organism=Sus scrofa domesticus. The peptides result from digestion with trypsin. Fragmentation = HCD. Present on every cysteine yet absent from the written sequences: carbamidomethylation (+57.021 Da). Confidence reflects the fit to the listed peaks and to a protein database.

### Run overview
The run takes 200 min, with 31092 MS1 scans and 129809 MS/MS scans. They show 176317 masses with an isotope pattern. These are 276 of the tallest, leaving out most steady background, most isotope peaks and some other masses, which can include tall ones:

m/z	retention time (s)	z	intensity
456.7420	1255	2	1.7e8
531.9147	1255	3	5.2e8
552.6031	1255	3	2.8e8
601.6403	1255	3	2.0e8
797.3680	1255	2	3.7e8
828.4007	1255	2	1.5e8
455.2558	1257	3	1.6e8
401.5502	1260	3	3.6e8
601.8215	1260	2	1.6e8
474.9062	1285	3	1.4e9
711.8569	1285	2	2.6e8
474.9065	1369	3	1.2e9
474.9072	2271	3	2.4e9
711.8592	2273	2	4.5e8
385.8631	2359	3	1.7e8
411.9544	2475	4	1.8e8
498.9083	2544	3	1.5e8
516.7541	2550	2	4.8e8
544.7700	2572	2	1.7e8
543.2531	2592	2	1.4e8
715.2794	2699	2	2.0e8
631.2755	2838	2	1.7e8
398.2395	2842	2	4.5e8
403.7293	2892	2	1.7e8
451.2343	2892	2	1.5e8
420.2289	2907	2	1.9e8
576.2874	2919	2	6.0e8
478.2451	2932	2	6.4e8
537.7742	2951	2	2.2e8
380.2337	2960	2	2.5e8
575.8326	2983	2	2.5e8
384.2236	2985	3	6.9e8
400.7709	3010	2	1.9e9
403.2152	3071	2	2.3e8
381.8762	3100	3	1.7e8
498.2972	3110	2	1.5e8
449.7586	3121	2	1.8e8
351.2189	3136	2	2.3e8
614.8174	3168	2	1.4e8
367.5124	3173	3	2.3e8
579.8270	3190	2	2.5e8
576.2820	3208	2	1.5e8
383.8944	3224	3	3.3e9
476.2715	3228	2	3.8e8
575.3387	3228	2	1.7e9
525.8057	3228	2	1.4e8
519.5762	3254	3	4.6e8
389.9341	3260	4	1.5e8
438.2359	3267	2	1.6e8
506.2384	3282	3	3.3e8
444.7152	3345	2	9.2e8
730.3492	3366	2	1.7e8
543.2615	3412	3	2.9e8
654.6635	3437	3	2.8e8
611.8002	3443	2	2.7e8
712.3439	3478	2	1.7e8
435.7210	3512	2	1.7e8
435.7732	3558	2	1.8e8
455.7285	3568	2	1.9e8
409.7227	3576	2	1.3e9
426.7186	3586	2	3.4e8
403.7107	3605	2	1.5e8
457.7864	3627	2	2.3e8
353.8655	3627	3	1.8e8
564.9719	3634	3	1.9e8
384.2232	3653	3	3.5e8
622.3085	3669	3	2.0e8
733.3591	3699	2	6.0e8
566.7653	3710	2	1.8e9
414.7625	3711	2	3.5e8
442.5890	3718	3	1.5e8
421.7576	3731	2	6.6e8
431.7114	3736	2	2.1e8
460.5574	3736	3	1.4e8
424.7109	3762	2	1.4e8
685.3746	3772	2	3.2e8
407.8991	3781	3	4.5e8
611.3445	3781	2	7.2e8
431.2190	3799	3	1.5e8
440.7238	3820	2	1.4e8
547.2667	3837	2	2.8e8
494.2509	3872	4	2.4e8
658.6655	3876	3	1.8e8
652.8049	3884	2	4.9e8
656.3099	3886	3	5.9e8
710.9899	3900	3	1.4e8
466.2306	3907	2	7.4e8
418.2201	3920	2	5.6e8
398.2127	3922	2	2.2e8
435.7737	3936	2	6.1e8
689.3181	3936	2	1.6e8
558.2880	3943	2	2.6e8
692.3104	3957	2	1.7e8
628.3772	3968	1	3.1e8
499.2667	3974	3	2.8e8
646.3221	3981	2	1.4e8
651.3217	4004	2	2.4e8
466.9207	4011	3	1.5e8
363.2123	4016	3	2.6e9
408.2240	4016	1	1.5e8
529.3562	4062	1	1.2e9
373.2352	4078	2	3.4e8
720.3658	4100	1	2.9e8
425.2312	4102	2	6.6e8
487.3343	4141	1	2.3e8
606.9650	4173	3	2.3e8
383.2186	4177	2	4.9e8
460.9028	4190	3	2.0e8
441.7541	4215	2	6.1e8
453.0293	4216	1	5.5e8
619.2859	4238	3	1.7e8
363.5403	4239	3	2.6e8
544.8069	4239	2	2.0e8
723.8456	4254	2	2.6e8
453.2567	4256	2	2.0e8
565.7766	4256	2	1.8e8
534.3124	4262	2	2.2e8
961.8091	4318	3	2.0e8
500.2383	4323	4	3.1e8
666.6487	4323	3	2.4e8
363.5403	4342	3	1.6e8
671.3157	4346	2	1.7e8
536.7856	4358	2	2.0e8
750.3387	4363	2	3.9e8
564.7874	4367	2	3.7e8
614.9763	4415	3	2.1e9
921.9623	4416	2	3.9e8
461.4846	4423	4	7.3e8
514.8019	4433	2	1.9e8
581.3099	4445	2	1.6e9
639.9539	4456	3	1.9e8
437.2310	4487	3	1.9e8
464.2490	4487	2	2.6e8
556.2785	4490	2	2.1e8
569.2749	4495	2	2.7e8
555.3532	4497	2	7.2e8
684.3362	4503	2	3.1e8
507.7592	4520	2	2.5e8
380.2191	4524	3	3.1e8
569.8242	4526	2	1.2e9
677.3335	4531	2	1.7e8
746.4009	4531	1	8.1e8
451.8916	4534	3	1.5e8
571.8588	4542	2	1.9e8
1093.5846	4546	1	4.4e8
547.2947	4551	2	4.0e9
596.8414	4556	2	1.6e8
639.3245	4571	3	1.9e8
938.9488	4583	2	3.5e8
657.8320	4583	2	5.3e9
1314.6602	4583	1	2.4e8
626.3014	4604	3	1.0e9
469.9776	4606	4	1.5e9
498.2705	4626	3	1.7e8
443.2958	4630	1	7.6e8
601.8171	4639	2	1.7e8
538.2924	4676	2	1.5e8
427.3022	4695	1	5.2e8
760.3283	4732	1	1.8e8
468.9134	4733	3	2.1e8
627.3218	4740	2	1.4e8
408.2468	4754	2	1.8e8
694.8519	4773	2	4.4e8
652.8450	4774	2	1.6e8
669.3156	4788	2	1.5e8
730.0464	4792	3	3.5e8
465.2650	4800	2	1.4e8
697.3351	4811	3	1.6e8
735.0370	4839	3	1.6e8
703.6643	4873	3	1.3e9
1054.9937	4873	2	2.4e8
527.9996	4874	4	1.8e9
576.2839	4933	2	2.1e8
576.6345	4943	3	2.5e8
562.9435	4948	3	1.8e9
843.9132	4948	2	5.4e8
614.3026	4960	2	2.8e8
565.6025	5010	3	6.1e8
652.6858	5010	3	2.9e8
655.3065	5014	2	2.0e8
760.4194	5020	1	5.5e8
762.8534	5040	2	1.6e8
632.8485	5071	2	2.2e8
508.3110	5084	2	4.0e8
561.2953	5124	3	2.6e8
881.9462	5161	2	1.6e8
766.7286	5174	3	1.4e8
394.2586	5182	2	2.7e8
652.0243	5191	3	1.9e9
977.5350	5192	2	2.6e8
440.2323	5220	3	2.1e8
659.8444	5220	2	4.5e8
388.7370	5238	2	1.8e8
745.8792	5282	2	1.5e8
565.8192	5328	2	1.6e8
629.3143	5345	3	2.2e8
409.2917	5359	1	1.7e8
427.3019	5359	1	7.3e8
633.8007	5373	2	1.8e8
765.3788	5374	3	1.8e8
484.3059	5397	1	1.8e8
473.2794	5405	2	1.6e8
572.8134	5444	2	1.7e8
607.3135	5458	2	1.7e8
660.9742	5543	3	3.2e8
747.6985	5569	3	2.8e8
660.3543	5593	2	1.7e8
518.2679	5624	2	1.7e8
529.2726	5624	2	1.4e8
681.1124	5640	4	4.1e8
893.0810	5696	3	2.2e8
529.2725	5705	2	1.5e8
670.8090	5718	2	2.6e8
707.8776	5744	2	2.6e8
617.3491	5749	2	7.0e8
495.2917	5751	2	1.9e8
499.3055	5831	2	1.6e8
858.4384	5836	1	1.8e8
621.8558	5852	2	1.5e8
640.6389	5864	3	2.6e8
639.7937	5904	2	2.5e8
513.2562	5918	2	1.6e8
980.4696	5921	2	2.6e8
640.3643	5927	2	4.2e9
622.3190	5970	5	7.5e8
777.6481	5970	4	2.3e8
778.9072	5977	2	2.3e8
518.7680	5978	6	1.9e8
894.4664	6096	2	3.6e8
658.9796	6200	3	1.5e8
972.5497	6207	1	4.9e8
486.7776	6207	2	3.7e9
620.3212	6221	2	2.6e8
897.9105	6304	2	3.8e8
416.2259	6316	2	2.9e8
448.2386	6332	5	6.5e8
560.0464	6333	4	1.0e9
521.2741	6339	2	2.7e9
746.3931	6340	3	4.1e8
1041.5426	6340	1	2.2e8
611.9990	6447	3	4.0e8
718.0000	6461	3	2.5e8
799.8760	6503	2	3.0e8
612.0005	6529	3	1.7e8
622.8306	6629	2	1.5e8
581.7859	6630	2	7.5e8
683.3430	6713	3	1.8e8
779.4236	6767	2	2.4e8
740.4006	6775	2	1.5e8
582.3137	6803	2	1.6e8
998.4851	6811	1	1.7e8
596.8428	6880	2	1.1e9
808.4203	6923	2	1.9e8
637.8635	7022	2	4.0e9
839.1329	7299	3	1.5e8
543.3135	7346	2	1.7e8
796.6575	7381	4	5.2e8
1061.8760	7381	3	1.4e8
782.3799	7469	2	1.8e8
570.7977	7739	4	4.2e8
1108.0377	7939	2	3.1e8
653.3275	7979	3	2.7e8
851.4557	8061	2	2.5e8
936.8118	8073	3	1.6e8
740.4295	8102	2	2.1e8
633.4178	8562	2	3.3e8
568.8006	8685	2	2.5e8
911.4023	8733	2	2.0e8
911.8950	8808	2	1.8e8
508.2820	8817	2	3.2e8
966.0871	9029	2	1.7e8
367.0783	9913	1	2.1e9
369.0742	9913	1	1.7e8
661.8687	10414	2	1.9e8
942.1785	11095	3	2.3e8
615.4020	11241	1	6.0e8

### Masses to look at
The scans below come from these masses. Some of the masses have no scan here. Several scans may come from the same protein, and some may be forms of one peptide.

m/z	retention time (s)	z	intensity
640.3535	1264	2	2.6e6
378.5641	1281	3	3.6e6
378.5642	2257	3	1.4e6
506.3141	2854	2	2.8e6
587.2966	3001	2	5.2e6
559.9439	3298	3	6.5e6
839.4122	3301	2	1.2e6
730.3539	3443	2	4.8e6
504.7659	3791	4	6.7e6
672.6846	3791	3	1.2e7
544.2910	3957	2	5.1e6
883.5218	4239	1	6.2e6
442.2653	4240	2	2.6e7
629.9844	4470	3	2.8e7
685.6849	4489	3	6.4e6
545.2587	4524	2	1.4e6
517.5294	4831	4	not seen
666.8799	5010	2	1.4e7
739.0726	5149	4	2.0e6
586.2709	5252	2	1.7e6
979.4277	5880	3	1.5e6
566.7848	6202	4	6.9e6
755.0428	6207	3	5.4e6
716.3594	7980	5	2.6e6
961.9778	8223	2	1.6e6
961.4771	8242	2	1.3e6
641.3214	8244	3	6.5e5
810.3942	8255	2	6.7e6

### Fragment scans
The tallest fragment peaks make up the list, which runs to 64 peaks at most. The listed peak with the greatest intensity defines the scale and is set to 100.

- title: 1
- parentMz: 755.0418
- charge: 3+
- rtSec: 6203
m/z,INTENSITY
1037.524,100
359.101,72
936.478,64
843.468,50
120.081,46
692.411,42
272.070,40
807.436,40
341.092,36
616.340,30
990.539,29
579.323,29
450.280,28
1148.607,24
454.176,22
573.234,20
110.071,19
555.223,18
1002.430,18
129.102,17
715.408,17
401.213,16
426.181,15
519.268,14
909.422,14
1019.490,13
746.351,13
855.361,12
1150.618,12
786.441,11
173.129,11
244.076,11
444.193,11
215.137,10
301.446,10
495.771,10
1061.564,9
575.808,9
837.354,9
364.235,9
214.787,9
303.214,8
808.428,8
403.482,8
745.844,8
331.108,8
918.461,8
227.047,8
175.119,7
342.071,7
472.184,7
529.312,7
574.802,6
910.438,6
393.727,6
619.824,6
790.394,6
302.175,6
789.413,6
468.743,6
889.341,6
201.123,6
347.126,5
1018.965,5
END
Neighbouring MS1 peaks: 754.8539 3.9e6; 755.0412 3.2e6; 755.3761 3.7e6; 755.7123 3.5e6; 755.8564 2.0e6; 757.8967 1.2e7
Match: ILHDDCTFLSAFGAVSKPER
Reliability: 99%
Source protein: Endoplasmic reticulum resident protein 44 (A0A8D1ZJX5)
Fragment matches:
mz,ion
110.071,imm H
120.081,imm F
175.119,y1
364.235,b3
393.727,y7^2+
401.213,y3
495.771,y9^2+
529.312,y4
574.802,y11^2+
616.340,y5
715.408,y6
786.441,y7
837.354,b7-H2O
843.468,y8
855.361,b7
990.539,y9
1002.430,b8
1018.965,y18^2+
1061.564,y10
1148.607,y11

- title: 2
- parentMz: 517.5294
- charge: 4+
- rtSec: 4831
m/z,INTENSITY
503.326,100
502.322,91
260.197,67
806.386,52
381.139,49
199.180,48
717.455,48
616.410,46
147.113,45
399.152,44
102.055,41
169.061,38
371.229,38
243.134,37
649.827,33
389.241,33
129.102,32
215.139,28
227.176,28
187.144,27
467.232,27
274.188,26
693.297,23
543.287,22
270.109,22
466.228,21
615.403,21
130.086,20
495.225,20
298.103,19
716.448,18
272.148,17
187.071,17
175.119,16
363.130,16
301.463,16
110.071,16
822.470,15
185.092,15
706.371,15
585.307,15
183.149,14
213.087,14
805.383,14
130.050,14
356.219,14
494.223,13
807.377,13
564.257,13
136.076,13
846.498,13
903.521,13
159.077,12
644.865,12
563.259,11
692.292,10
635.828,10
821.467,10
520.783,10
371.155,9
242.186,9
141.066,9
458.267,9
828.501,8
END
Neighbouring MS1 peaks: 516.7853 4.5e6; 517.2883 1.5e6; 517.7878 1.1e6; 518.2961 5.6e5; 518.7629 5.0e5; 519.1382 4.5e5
Match: LRVPEGPGPHEELLPGDVR
Reliability: 90%
Source protein: Tenascin XB (TNXB, K7GRK7)
Fragment matches:
mz,ion
102.055,imm E
110.071,imm H
175.119,y1
272.148,y5^2+
274.188,y2
520.783,b10^2+
543.287,y5
585.307,b11^2+
649.827,b12^2+
706.371,b13^2+

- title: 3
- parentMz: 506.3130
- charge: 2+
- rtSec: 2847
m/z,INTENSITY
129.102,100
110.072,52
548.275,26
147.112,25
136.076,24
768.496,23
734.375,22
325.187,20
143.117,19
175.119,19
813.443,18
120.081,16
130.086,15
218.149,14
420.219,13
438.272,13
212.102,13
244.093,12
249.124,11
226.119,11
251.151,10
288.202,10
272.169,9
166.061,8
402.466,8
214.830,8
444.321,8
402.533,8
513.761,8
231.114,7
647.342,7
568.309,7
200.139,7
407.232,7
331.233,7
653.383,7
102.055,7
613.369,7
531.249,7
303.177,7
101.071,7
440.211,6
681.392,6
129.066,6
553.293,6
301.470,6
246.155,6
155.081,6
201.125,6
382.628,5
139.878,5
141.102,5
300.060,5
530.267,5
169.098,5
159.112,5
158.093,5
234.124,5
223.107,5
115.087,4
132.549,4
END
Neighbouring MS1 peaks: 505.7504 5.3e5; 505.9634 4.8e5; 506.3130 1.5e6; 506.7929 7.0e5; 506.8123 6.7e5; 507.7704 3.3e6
Match: KDPNIIIAK
Reliability: 99%
Source protein: Protein disulfide-isomerase (grp-58, E1CAJ5)
Fragment matches:
mz,ion
129.102,y1-H2O
130.086,y1-NH3
147.112,y1
200.139,y2-H2O
201.125,y2-NH3
218.149,y2
226.119,b2-H2O
331.233,y3
444.321,y4
568.309,b5
681.392,b6
768.496,y7

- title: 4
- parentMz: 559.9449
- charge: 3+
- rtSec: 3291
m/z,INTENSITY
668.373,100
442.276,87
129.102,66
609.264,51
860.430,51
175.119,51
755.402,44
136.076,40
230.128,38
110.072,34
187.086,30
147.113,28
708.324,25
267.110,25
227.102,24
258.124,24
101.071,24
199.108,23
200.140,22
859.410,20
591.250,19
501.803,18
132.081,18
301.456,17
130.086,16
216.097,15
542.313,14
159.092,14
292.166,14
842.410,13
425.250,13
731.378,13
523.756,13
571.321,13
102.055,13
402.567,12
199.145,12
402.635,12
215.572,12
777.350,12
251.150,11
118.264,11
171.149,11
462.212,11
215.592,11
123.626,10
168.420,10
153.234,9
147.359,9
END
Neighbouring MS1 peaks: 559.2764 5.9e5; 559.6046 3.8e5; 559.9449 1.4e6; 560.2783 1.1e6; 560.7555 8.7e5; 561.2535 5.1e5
Match: EHGVGEVSQSPEPGLR
Reliability: 99%
Source protein: Tankyrase 1-binding protein C-terminal domain-containing protein (A0A8D1FDF7)
Fragment matches:
mz,ion
101.071,imm Q
102.055,a1
110.072,imm H
175.119,y1
199.108,int(PE-CO)
216.097,int(SQ)
227.102,int(PE)
267.110,b2
425.250,y4-NH3
442.276,y4
462.212,b9^2+
571.321,y5
591.250,b6-H2O
609.264,b6
668.373,y6
708.324,b7
755.402,y7
777.350,b8-H2O

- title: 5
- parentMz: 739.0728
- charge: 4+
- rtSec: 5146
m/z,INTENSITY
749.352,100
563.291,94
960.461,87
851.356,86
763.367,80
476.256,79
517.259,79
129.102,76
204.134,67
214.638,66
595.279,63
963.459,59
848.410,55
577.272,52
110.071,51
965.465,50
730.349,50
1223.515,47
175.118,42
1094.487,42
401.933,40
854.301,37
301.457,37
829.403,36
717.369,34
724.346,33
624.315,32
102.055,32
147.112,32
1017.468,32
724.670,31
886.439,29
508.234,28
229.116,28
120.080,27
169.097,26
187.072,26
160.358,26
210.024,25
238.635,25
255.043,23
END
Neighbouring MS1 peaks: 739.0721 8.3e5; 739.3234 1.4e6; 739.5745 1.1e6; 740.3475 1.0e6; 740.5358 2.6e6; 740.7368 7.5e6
Match: QDHTLPAVETCPEDHEMDVGESPGFR
Reliability: 90%
Source protein: Tankyrase 1-binding protein C-terminal domain-containing protein (A0A8D1FDF7)
Fragment matches:
mz,ion
102.055,imm E
110.071,imm H
120.080,imm F
169.097,int(PA)
175.118,y1
229.116,int(VE)
238.635,y4^2+
476.256,y4
563.291,y5
577.272,b5-H2O
595.279,b5
749.352,y7
763.367,b7
848.410,y8
851.356,y15^2+
963.459,y9
1094.487,y10
1223.515,y11

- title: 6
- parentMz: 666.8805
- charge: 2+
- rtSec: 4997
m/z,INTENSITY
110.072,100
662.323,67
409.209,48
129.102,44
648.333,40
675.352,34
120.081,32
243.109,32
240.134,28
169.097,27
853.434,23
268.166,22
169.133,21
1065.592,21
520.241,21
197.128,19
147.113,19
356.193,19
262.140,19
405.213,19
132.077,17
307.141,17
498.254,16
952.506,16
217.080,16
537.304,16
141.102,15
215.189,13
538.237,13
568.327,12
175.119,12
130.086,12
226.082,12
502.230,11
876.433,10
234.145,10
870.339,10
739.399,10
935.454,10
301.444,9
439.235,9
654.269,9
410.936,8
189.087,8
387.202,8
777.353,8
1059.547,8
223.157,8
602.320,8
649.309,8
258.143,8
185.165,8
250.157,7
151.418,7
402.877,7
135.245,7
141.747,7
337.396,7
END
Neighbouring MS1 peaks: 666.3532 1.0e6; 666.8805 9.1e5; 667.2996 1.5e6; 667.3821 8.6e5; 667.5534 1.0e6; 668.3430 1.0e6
Match: APVLVNAAVTYSK
Reliability: 99%
Source protein: ATP synthase F(0) complex subunit g, mitochondrial (ATP5MG, A0A287A725)
Fragment matches:
mz,ion
129.102,y1-H2O
130.086,y1-NH3
141.102,a2
147.113,y1
169.097,b2
234.145,y2
250.157,b3-H2O
268.166,b3
498.254,y4
739.399,y7
853.434,y8
952.506,y9
1065.592,y10

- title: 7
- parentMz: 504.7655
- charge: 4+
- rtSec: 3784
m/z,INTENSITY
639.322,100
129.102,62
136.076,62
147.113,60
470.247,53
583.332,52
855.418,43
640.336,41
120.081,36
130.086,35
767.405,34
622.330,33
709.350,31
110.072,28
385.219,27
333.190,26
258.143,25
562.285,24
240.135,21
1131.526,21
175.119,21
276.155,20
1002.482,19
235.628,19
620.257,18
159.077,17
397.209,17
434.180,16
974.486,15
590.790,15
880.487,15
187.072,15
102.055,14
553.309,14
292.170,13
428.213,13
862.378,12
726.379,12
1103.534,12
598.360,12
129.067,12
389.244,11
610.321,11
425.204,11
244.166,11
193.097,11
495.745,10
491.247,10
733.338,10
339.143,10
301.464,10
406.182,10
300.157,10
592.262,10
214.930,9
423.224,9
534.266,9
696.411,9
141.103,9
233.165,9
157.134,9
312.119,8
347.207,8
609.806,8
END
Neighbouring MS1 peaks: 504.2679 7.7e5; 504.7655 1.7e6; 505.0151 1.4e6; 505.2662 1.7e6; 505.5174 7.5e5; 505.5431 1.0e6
Match: KQAGPASVPLRTEEEFEK
Reliability: 90%
Source protein: Protein disulfide-isomerase (grp-58, E1CAJ5)
Fragment matches:
mz,ion
102.055,imm E
120.081,b2-H2O^2+
129.102,y1-H2O
130.086,y1-NH3
147.113,y1
240.135,b2-NH3
258.143,y2-H2O
276.155,y2
385.219,b4
423.224,y3
553.309,b6
590.790,y9^2+
622.330,b7-H2O
639.322,y10^2+
640.336,b7
726.379,int(PLRTEE)

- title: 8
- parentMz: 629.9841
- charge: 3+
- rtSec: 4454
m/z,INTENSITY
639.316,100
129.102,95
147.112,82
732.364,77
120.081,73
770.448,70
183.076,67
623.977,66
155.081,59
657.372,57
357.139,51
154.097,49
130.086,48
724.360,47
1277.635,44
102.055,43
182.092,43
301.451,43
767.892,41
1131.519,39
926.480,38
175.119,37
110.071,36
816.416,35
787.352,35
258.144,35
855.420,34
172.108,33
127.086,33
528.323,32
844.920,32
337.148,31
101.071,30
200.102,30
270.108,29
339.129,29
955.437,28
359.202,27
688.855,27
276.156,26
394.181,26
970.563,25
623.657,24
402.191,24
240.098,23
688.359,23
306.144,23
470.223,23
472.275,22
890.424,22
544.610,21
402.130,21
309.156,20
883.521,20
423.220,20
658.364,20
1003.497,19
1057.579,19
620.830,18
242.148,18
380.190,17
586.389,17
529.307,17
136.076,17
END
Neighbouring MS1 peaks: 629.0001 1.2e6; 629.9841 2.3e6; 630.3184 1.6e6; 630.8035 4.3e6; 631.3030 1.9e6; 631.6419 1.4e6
Relative to scan 7, this peptide measures about 128.10 Da lighter. The peaks in common include that scan's y1, y2, y3 and y10^2+.
Match: QAGPASVPLRTEEEFEK
Reliability: 99%
Source protein: Protein disulfide-isomerase (grp-58, E1CAJ5)
Fragment matches:
mz,ion
101.071,a1
102.055,imm E
120.081,imm F
127.086,int(GP-CO)
129.102,y1-H2O
130.086,y1-NH3
147.112,y1
155.081,int(GP)
172.108,a2
182.092,b2-H2O
183.076,b2-NH3
200.102,b2
240.098,b3-NH3
258.144,y2-H2O
276.156,y2
337.148,b4-NH3
423.220,y3
544.610,y14^3+
623.977,parent-H2O^3+
639.316,y10^2+
688.855,y11^2+
724.360,b14-H2O^2+
732.364,y12^2+
767.892,y13^2+
816.416,y14^2+
844.920,y15^2+
1277.635,y10

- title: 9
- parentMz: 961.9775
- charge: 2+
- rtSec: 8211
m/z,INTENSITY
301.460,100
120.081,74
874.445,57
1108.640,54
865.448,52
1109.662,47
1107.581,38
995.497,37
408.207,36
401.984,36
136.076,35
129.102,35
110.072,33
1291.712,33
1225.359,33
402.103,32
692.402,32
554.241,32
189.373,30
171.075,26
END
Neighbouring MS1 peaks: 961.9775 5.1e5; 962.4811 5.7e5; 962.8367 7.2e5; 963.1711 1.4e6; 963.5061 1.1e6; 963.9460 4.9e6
Match: SSPSGSQALLEAMLAASSSK selected as M+1
Reliability: 90%
Source protein: Tankyrase 1-binding protein C-terminal domain-containing protein (A0A8D1FDF7)
Fragment matches:
mz,ion
129.102,y1-H2O
408.207,y4
865.448,y9
874.445,y18^2+
1107.581,y11
1291.712,y13

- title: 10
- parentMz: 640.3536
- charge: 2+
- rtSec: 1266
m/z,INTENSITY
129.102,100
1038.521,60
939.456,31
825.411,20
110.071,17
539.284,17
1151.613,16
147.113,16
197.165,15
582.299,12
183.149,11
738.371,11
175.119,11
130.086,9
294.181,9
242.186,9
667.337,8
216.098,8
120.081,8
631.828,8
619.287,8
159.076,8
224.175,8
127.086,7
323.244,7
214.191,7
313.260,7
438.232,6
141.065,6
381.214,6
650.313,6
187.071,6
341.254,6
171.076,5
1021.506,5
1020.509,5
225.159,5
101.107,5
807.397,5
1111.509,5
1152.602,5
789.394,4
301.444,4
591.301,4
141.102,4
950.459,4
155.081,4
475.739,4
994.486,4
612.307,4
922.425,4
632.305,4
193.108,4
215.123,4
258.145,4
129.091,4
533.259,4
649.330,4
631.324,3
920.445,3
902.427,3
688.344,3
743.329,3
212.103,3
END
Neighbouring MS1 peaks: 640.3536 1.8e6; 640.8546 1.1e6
Match: KIVNSAQTGSFK
Reliability: 99%
Source protein: ATP synthase F(0) complex subunit g, mitochondrial (ATP5MG, A0A287A725)
Fragment matches:
mz,ion
101.107,a1
120.081,imm F
129.102,y1-H2O
130.086,y1-NH3
141.065,int(SA-H2O)
147.113,y1
159.076,int(SA)
214.191,a2
224.175,b2-H2O
225.159,b2-NH3
242.186,b2
294.181,y2
313.260,a3
323.244,b3-H2O
341.254,b3
381.214,y3
438.232,y4
539.284,y5
631.828,parent-NH3^2+
649.330,y6-H2O
650.313,y6-NH3
667.337,y6
738.371,y7
807.397,y8-H2O
825.411,y8
922.425,y9-NH3
939.456,y9
1020.509,y10-H2O
1021.506,y10-NH3
1038.521,y10
1151.613,y11

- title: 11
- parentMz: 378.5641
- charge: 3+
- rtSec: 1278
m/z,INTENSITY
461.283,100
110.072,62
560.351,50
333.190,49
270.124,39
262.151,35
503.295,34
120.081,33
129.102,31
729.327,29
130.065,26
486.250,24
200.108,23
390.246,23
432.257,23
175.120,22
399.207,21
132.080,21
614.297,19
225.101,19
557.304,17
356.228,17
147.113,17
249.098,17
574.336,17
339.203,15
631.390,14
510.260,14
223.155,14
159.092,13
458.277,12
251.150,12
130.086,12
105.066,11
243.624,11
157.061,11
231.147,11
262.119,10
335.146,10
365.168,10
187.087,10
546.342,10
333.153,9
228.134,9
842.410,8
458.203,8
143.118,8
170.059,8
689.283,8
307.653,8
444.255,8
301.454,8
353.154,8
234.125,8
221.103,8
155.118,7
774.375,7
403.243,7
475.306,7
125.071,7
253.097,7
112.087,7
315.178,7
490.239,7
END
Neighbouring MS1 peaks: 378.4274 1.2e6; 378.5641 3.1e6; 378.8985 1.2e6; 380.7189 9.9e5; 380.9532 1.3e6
Match: KLNFAVASRK
Reliability: 99%
Source protein: Protein disulfide-isomerase (grp-58, E1CAJ5)
Fragment matches:
mz,ion
112.087,imm R-NH3
120.081,imm F
129.102,y1-H2O
130.086,y1-NH3
147.113,y1
231.147,y4^2+
315.178,int(ASR)
333.153,int(NFA)
339.203,b3-NH3
356.228,b3
390.246,y3
444.255,y4-NH3
461.283,y4
475.306,a4
503.295,b4
546.342,a5
557.304,b5-NH3
560.351,y5
574.336,b5
631.390,y6

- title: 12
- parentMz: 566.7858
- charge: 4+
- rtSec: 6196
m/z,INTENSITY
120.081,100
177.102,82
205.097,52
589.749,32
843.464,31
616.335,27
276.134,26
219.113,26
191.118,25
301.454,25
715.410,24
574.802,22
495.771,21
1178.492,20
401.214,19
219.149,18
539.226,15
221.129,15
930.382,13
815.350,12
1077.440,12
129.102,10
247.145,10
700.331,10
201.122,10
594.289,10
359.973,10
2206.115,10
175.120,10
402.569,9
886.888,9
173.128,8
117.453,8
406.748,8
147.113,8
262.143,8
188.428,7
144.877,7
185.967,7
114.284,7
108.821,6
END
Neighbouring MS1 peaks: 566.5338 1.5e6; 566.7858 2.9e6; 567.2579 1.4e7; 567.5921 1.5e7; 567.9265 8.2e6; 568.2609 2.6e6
Match: ILHDDCTFLSAFGAVSKPER selected as M+1
Reliability: 90%
Source protein: Endoplasmic reticulum resident protein 44 (A0A8D1ZJX5)
Fragment matches:
mz,ion
120.081,imm F
175.120,y1
276.134,int(AFG)
401.214,y3
495.771,y9^2+
574.802,y11^2+
594.289,b5
616.335,y5
715.410,y6
843.464,y8

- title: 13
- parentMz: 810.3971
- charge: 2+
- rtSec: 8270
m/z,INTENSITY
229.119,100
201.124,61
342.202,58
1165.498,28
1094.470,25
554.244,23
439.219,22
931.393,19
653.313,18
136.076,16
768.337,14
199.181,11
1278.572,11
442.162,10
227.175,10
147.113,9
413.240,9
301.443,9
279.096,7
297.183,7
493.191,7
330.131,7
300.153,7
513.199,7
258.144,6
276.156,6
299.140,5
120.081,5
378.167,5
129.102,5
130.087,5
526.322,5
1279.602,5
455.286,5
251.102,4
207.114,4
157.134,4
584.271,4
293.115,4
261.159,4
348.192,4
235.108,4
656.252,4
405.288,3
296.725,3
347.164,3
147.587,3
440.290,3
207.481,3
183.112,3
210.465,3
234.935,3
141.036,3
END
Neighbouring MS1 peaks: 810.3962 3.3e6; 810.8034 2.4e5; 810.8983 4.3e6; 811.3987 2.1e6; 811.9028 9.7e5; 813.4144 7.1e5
Match: DLLLAYYDVDYEK
Reliability: 99%
Source protein: Protein disulfide-isomerase (grp-58, E1CAJ5)
Fragment matches:
mz,ion
129.102,y1-H2O
130.087,y1-NH3
136.076,imm Y
147.113,y1
199.181,int(LL-CO)
201.124,a2
207.114,int(AY-CO)
227.175,int(LL)
229.119,b2
235.108,int(AY)
251.102,int(YD-CO)
258.144,y2-H2O
276.156,y2
279.096,int(YD)
293.115,int(YE)
330.131,int(DVD)
342.202,b3
348.192,int(LAY)
378.167,int(YDV)
439.219,y3
442.162,int(YYD)
455.286,b4
493.191,int(YDVD)
513.199,int(AYYD)
526.322,b5
554.244,y4
653.313,y5
768.337,y6
931.393,y7
1094.470,y8
1165.498,y9
1278.572,y10

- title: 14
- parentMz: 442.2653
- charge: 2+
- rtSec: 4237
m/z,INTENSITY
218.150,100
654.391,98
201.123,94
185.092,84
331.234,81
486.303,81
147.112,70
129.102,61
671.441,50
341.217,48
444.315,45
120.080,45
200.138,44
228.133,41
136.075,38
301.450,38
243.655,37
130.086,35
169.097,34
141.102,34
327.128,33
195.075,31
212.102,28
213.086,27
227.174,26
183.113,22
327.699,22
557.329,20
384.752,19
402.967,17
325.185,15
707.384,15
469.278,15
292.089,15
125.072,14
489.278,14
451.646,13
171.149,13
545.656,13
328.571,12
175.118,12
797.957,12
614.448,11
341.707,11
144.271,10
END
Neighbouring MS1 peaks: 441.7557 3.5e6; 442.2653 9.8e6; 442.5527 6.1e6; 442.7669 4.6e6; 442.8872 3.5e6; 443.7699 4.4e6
Compared with scan 3, the neutral mass is about 128.10 Da lighter. Recurring here: scan 3's y1, y2, y3 and y4.
Match: DPNIIIAK
Reliability: 99%
Source protein: Protein disulfide-isomerase (grp-58, E1CAJ5)
Fragment matches:
mz,ion
129.102,y1-H2O
130.086,y1-NH3
147.112,y1
185.092,a2
195.075,b2-H2O
200.138,y2-H2O
201.123,y2-NH3
212.102,int(PN)
213.086,b2
218.150,y2
227.174,int(II)
228.133,int(NI)
325.185,int(PNI)
327.128,b3
331.234,y3
341.217,int(NII)
384.752,y7^2+
444.315,y4
671.441,y6

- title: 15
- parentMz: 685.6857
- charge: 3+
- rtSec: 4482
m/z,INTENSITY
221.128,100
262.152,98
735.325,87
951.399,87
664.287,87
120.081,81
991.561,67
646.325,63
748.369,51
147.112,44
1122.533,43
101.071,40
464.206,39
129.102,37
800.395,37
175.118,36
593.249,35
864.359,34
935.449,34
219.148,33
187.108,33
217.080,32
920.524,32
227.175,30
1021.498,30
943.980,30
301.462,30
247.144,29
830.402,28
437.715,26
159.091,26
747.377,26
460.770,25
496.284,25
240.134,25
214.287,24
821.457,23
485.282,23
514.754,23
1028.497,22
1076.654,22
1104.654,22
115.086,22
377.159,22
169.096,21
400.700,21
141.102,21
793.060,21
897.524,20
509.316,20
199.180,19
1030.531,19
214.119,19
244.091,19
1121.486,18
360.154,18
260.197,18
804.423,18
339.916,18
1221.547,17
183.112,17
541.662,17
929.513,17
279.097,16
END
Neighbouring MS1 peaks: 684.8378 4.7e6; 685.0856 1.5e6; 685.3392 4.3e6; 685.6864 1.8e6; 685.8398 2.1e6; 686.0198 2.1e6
Match: APAIRPGGTLGLSEAAESDSR
Reliability: 99%
Source protein: Tankyrase 1-binding protein C-terminal domain-containing protein (A0A8D1FDF7)
Fragment matches:
mz,ion
141.102,a2
169.096,b2
175.118,y1
240.134,b3
262.152,y2
360.154,y3-NH3
464.206,y4
496.284,b11^2+
509.316,b5
593.249,y5
664.287,y6
735.325,y7
804.423,b9-NH3
821.457,b9
864.359,y8
943.980,y19^2+
951.399,y9
991.561,b11
1076.654,a12
1104.654,b12
1121.486,y11

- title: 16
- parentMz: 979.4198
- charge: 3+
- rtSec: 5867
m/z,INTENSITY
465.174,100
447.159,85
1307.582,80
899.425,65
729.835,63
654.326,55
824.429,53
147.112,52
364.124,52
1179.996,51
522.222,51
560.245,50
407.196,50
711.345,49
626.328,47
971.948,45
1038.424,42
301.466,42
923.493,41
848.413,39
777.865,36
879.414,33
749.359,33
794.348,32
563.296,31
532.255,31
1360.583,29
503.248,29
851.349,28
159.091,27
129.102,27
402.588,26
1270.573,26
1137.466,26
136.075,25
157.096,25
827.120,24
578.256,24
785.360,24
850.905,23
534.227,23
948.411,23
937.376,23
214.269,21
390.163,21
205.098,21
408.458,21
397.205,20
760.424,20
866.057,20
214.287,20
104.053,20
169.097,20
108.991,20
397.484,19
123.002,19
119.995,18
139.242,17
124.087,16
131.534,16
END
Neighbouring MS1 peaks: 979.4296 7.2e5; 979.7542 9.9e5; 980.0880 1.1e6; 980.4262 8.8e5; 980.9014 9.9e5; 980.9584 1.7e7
Compared with scan 5, the neutral mass is about 17.02 Da lighter. Shared peaks include that scan's y5, y7, y8 and y15^2+. Shifted by that mass: that scan's b5 to 578.256.
Match: [Gln->pyro-Glu]-QDHTLPAVETCPEDHEMDVGESPGFR
Reliability: 90%
Source protein: Tankyrase 1-binding protein C-terminal domain-containing protein (A0A8D1FDF7)
Fragment matches:
mz,ion
104.053,imm M
364.124,b3
397.205,int(PAVE)
447.159,b4-H2O
465.174,b4
560.245,b5-H2O
563.296,y5
578.256,b5
749.359,y7
848.413,y8
851.349,y15^2+
1179.996,y21^2+
1360.583,y12

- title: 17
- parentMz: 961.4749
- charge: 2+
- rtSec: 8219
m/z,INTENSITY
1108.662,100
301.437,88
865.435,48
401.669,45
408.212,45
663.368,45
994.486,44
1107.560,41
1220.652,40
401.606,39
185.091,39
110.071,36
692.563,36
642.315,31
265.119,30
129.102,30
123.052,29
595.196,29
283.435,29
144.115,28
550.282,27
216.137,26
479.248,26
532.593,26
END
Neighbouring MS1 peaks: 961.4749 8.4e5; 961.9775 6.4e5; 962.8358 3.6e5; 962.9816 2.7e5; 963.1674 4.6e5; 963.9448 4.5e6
Match: SSPSGSQALLEAMLAASSSK
Reliability: 90%
Source protein: Tankyrase 1-binding protein C-terminal domain-containing protein (A0A8D1FDF7)
Fragment matches:
mz,ion
129.102,y1-H2O
216.137,y2-H2O
408.212,y4
479.248,y5
550.282,y6
663.368,y7
865.435,y9
994.486,y10
1107.560,y11
1220.652,y12

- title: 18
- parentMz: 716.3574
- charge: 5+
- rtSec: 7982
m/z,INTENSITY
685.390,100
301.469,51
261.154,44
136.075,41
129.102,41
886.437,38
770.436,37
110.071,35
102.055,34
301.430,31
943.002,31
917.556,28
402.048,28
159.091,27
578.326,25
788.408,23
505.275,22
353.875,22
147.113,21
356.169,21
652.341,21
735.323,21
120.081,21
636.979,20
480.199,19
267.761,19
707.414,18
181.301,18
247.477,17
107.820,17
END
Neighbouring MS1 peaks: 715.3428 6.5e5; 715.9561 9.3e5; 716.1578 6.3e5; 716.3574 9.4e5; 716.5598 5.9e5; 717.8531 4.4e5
Match: FAHTNVESLVDKYDDDGEGITLFRPLHLMNK selected as M+3
Reliability: 35%
Other candidates: FAHTN[Deamidated]VESLVDKYDDDGEGITLFRPLHLMNK selected as M+2 (confidence 25%); other (confidence 40%)
The 1 Da shift has two readings: isotope or deamidation.
Source protein: Protein disulfide-isomerase (grp-58, E1CAJ5), if the peptide is right
Fragment matches, assuming the first:
mz,ion
102.055,imm E
110.071,imm H
120.081,imm F
129.102,y1-H2O
136.075,imm Y
147.113,y1
261.154,y2
356.169,b3
505.275,y4
578.326,y9^2+
685.390,y11^2+
770.436,y13^2+

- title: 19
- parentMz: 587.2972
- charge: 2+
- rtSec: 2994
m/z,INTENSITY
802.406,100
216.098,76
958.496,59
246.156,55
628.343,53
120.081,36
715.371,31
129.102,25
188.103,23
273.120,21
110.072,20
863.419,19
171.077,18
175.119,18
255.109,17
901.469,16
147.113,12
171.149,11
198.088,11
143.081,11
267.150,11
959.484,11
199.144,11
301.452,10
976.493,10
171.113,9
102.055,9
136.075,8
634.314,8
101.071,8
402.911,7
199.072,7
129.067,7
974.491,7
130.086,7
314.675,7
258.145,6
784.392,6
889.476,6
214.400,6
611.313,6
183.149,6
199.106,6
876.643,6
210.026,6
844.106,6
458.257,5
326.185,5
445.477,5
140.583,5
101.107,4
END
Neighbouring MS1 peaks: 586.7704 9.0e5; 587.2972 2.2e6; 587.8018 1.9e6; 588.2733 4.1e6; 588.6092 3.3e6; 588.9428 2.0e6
Match: NTGVSSPGLDAR
Reliability: 99%
Source protein: Tankyrase 1-binding protein C-terminal domain-containing protein (A0A8D1FDF7)
Fragment matches:
mz,ion
171.113,int(GL)
175.119,y1
188.103,a2
198.088,b2-H2O
199.072,b2-NH3
216.098,b2
246.156,y2
255.109,b3-H2O
258.145,int(TGV)
273.120,b3
314.675,y6^2+
611.313,y6-NH3
628.343,y6
715.371,y7
784.392,y8-H2O
802.406,y8
901.469,y9
958.496,y10

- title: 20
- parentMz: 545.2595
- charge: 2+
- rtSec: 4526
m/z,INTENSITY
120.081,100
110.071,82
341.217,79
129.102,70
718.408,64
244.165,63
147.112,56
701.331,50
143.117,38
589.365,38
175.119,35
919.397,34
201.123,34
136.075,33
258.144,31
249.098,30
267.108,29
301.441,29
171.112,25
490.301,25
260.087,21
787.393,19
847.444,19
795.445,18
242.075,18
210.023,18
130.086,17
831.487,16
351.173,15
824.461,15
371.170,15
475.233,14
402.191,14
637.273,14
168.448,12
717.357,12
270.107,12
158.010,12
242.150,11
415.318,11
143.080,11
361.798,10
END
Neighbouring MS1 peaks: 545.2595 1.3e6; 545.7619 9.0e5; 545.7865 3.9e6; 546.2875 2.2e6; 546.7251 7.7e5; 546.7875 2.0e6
Match: AVSMPENWR
Reliability: 95%
Source protein: F-box only protein 7 (A0A8D1QSV4)
Fragment matches:
mz,ion
143.117,a2
171.112,b2
175.119,y1
258.144,b3
351.173,y5^2+
371.170,b4-H2O
475.233,y3
701.331,y5
919.397,y7

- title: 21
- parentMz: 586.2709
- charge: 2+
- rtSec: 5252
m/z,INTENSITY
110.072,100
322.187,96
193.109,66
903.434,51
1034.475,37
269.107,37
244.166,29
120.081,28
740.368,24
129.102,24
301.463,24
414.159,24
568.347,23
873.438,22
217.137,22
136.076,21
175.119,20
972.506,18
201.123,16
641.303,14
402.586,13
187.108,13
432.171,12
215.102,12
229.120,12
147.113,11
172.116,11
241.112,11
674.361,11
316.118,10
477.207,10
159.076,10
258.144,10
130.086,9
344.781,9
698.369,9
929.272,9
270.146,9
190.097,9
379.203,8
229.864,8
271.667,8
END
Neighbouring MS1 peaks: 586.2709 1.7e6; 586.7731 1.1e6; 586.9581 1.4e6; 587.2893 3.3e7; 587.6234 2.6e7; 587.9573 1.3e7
Match: HMYVFGDFR
Reliability: 99%
Source protein: Endoplasmic reticulum resident protein 44 (A0A8D1ZJX5)
Fragment matches:
mz,ion
110.072,imm H
120.081,imm F
136.076,imm Y
175.119,y1
241.112,a2
269.107,b2
322.187,y2
414.159,b3-H2O
432.171,b3
477.207,y4-NH3
641.303,y5
740.368,y6
903.434,y7
1034.475,y8

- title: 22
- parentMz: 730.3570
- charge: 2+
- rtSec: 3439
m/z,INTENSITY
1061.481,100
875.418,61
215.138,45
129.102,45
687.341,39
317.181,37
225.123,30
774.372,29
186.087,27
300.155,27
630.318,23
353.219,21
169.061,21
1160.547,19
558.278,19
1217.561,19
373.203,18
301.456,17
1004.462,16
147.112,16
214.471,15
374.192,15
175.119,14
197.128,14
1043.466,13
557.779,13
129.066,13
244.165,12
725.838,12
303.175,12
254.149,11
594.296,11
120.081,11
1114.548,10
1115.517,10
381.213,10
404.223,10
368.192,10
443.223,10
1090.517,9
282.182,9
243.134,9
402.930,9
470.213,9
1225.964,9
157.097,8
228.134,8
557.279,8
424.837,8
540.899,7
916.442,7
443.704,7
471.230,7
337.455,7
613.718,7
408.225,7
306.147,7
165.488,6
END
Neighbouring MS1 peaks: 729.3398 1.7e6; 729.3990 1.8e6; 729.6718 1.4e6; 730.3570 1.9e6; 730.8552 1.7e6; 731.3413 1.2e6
Match: ELGVGETSGPETQR
Reliability: 99%
Source protein: Tankyrase 1-binding protein C-terminal domain-containing protein (A0A8D1FDF7)
Fragment matches:
mz,ion
129.102,int(GV-CO)
157.097,int(GV)
175.119,y1
215.138,a2
225.123,b2-H2O
243.134,b2
300.155,b3
303.175,y2
381.213,b4-H2O
404.223,y3
630.318,y5
687.341,y6
774.372,y7
875.418,y8
1004.462,y9
1043.466,y10-H2O
1061.481,y10
1160.547,y11
1217.561,y12

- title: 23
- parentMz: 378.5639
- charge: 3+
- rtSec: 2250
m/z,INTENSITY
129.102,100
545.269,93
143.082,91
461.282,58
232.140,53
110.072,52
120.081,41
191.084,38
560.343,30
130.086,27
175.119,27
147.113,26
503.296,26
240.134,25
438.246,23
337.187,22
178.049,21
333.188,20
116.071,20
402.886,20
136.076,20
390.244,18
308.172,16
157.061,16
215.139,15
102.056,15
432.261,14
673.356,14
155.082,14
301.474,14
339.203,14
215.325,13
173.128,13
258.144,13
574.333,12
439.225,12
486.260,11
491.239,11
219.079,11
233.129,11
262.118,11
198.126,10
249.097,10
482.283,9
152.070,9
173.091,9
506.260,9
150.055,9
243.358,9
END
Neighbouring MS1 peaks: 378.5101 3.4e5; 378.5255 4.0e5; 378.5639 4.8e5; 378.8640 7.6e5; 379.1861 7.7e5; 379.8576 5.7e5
Same precursor as scan 11, but 16 min later. Recurring here: that scan's b4, b5, y1, y3 and y4.
Match: KLNFAVASRK
Reliability: 99%
Source protein: Protein disulfide-isomerase (grp-58, E1CAJ5)
Fragment matches:
mz,ion
120.081,imm F
129.102,y1-H2O
130.086,y1-NH3
147.113,y1
240.134,int(VAS-H2O)
258.144,int(VAS)
339.203,b3-NH3
390.244,y3
461.282,y4
503.296,b4
574.333,b5

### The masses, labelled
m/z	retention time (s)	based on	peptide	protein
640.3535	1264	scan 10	KIVNSAQTGSFK	ATP5MG
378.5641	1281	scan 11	KLNFAVASRK	grp-58
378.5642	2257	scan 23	KLNFAVASRK	grp-58
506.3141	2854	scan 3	KDPNIIIAK	grp-58
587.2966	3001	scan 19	NTGVSSPGLDAR	Tankyrase 1-binding protein C-terminal domain-containing protein (A0A8D1FDF7)
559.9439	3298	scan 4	EHGVGEVSQSPEPGLR	Tankyrase 1-binding protein C-terminal domain-containing protein (A0A8D1FDF7)
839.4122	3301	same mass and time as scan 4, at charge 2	EHGVGEVSQSPEPGLR	Tankyrase 1-binding protein C-terminal domain-containing protein (A0A8D1FDF7)
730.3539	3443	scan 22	ELGVGETSGPETQR	Tankyrase 1-binding protein C-terminal domain-containing protein (A0A8D1FDF7)
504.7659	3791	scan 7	KQAGPASVPLRTEEEFEK	grp-58
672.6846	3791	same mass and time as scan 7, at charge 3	KQAGPASVPLRTEEEFEK	grp-58
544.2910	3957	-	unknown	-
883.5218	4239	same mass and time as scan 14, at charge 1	DPNIIIAK	grp-58
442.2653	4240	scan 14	DPNIIIAK	grp-58
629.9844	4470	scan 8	QAGPASVPLRTEEEFEK	grp-58
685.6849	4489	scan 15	APAIRPGGTLGLSEAAESDSR	Tankyrase 1-binding protein C-terminal domain-containing protein (A0A8D1FDF7)
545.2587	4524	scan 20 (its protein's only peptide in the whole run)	AVSMPENWR	F-box only protein 7 (A0A8D1QSV4) (rests on one peptide)
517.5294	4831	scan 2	LRVPEGPGPHEELLPGDVR	TNXB
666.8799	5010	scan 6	APVLVNAAVTYSK	ATP5MG
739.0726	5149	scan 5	QDHTLPAVETCPEDHEMDVGESPGFR	Tankyrase 1-binding protein C-terminal domain-containing protein (A0A8D1FDF7)
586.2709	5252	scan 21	HMYVFGDFR	Endoplasmic reticulum resident protein 44 (A0A8D1ZJX5)
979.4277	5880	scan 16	[Gln->pyro-Glu]-QDHTLPAVETCPEDHEMDVGESPGFR	Tankyrase 1-binding protein C-terminal domain-containing protein (A0A8D1FDF7)
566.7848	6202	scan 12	ILHDDCTFLSAFGAVSKPER selected as M+1	Endoplasmic reticulum resident protein 44 (A0A8D1ZJX5)
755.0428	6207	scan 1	ILHDDCTFLSAFGAVSKPER	Endoplasmic reticulum resident protein 44 (A0A8D1ZJX5)
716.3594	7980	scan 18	FAHTNVESLVDKYDDDGEGITLFRPLHLMNK selected as M+3 (only a guess)	grp-58, if the peptide is right
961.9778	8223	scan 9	SSPSGSQALLEAMLAASSSK selected as M+1	Tankyrase 1-binding protein C-terminal domain-containing protein (A0A8D1FDF7)
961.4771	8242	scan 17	SSPSGSQALLEAMLAASSSK	Tankyrase 1-binding protein C-terminal domain-containing protein (A0A8D1FDF7)
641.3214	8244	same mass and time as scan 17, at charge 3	SSPSGSQALLEAMLAASSSK	Tankyrase 1-binding protein C-terminal domain-containing protein (A0A8D1FDF7)
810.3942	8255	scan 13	DLLLAYYDVDYEK	grp-58

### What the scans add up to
- Scans 1, 12 and 21: 2 peptides of Endoplasmic reticulum resident protein 44 (A0A8D1ZJX5). These scans cover residues 162-181 and 306-314 of its 384 residues.
- Scans 3, 7, 8, 11, 13, 14 and 23: 6 peptides of Protein disulfide-isomerase (grp-58, E1CAJ5). These scans cover residues 130-147, 259-271, 296-305 and 425-433 of its 505 residues. Scan 18 may belong here too.
- Scans 4, 5, 9, 15, 16, 17, 19 and 22: 6 peptides of Tankyrase 1-binding protein C-terminal domain-containing protein (A0A8D1FDF7). These scans cover residues 1419-1446, 1453-1492, 1502-1521 and 1707-1727 of its 1848 residues.
- Scans 6 and 10: 2 peptides of ATP synthase F(0) complex subunit g, mitochondrial (ATP5MG, A0A287A725). These scans cover residues 12-24 and 55-66 of its 108 residues.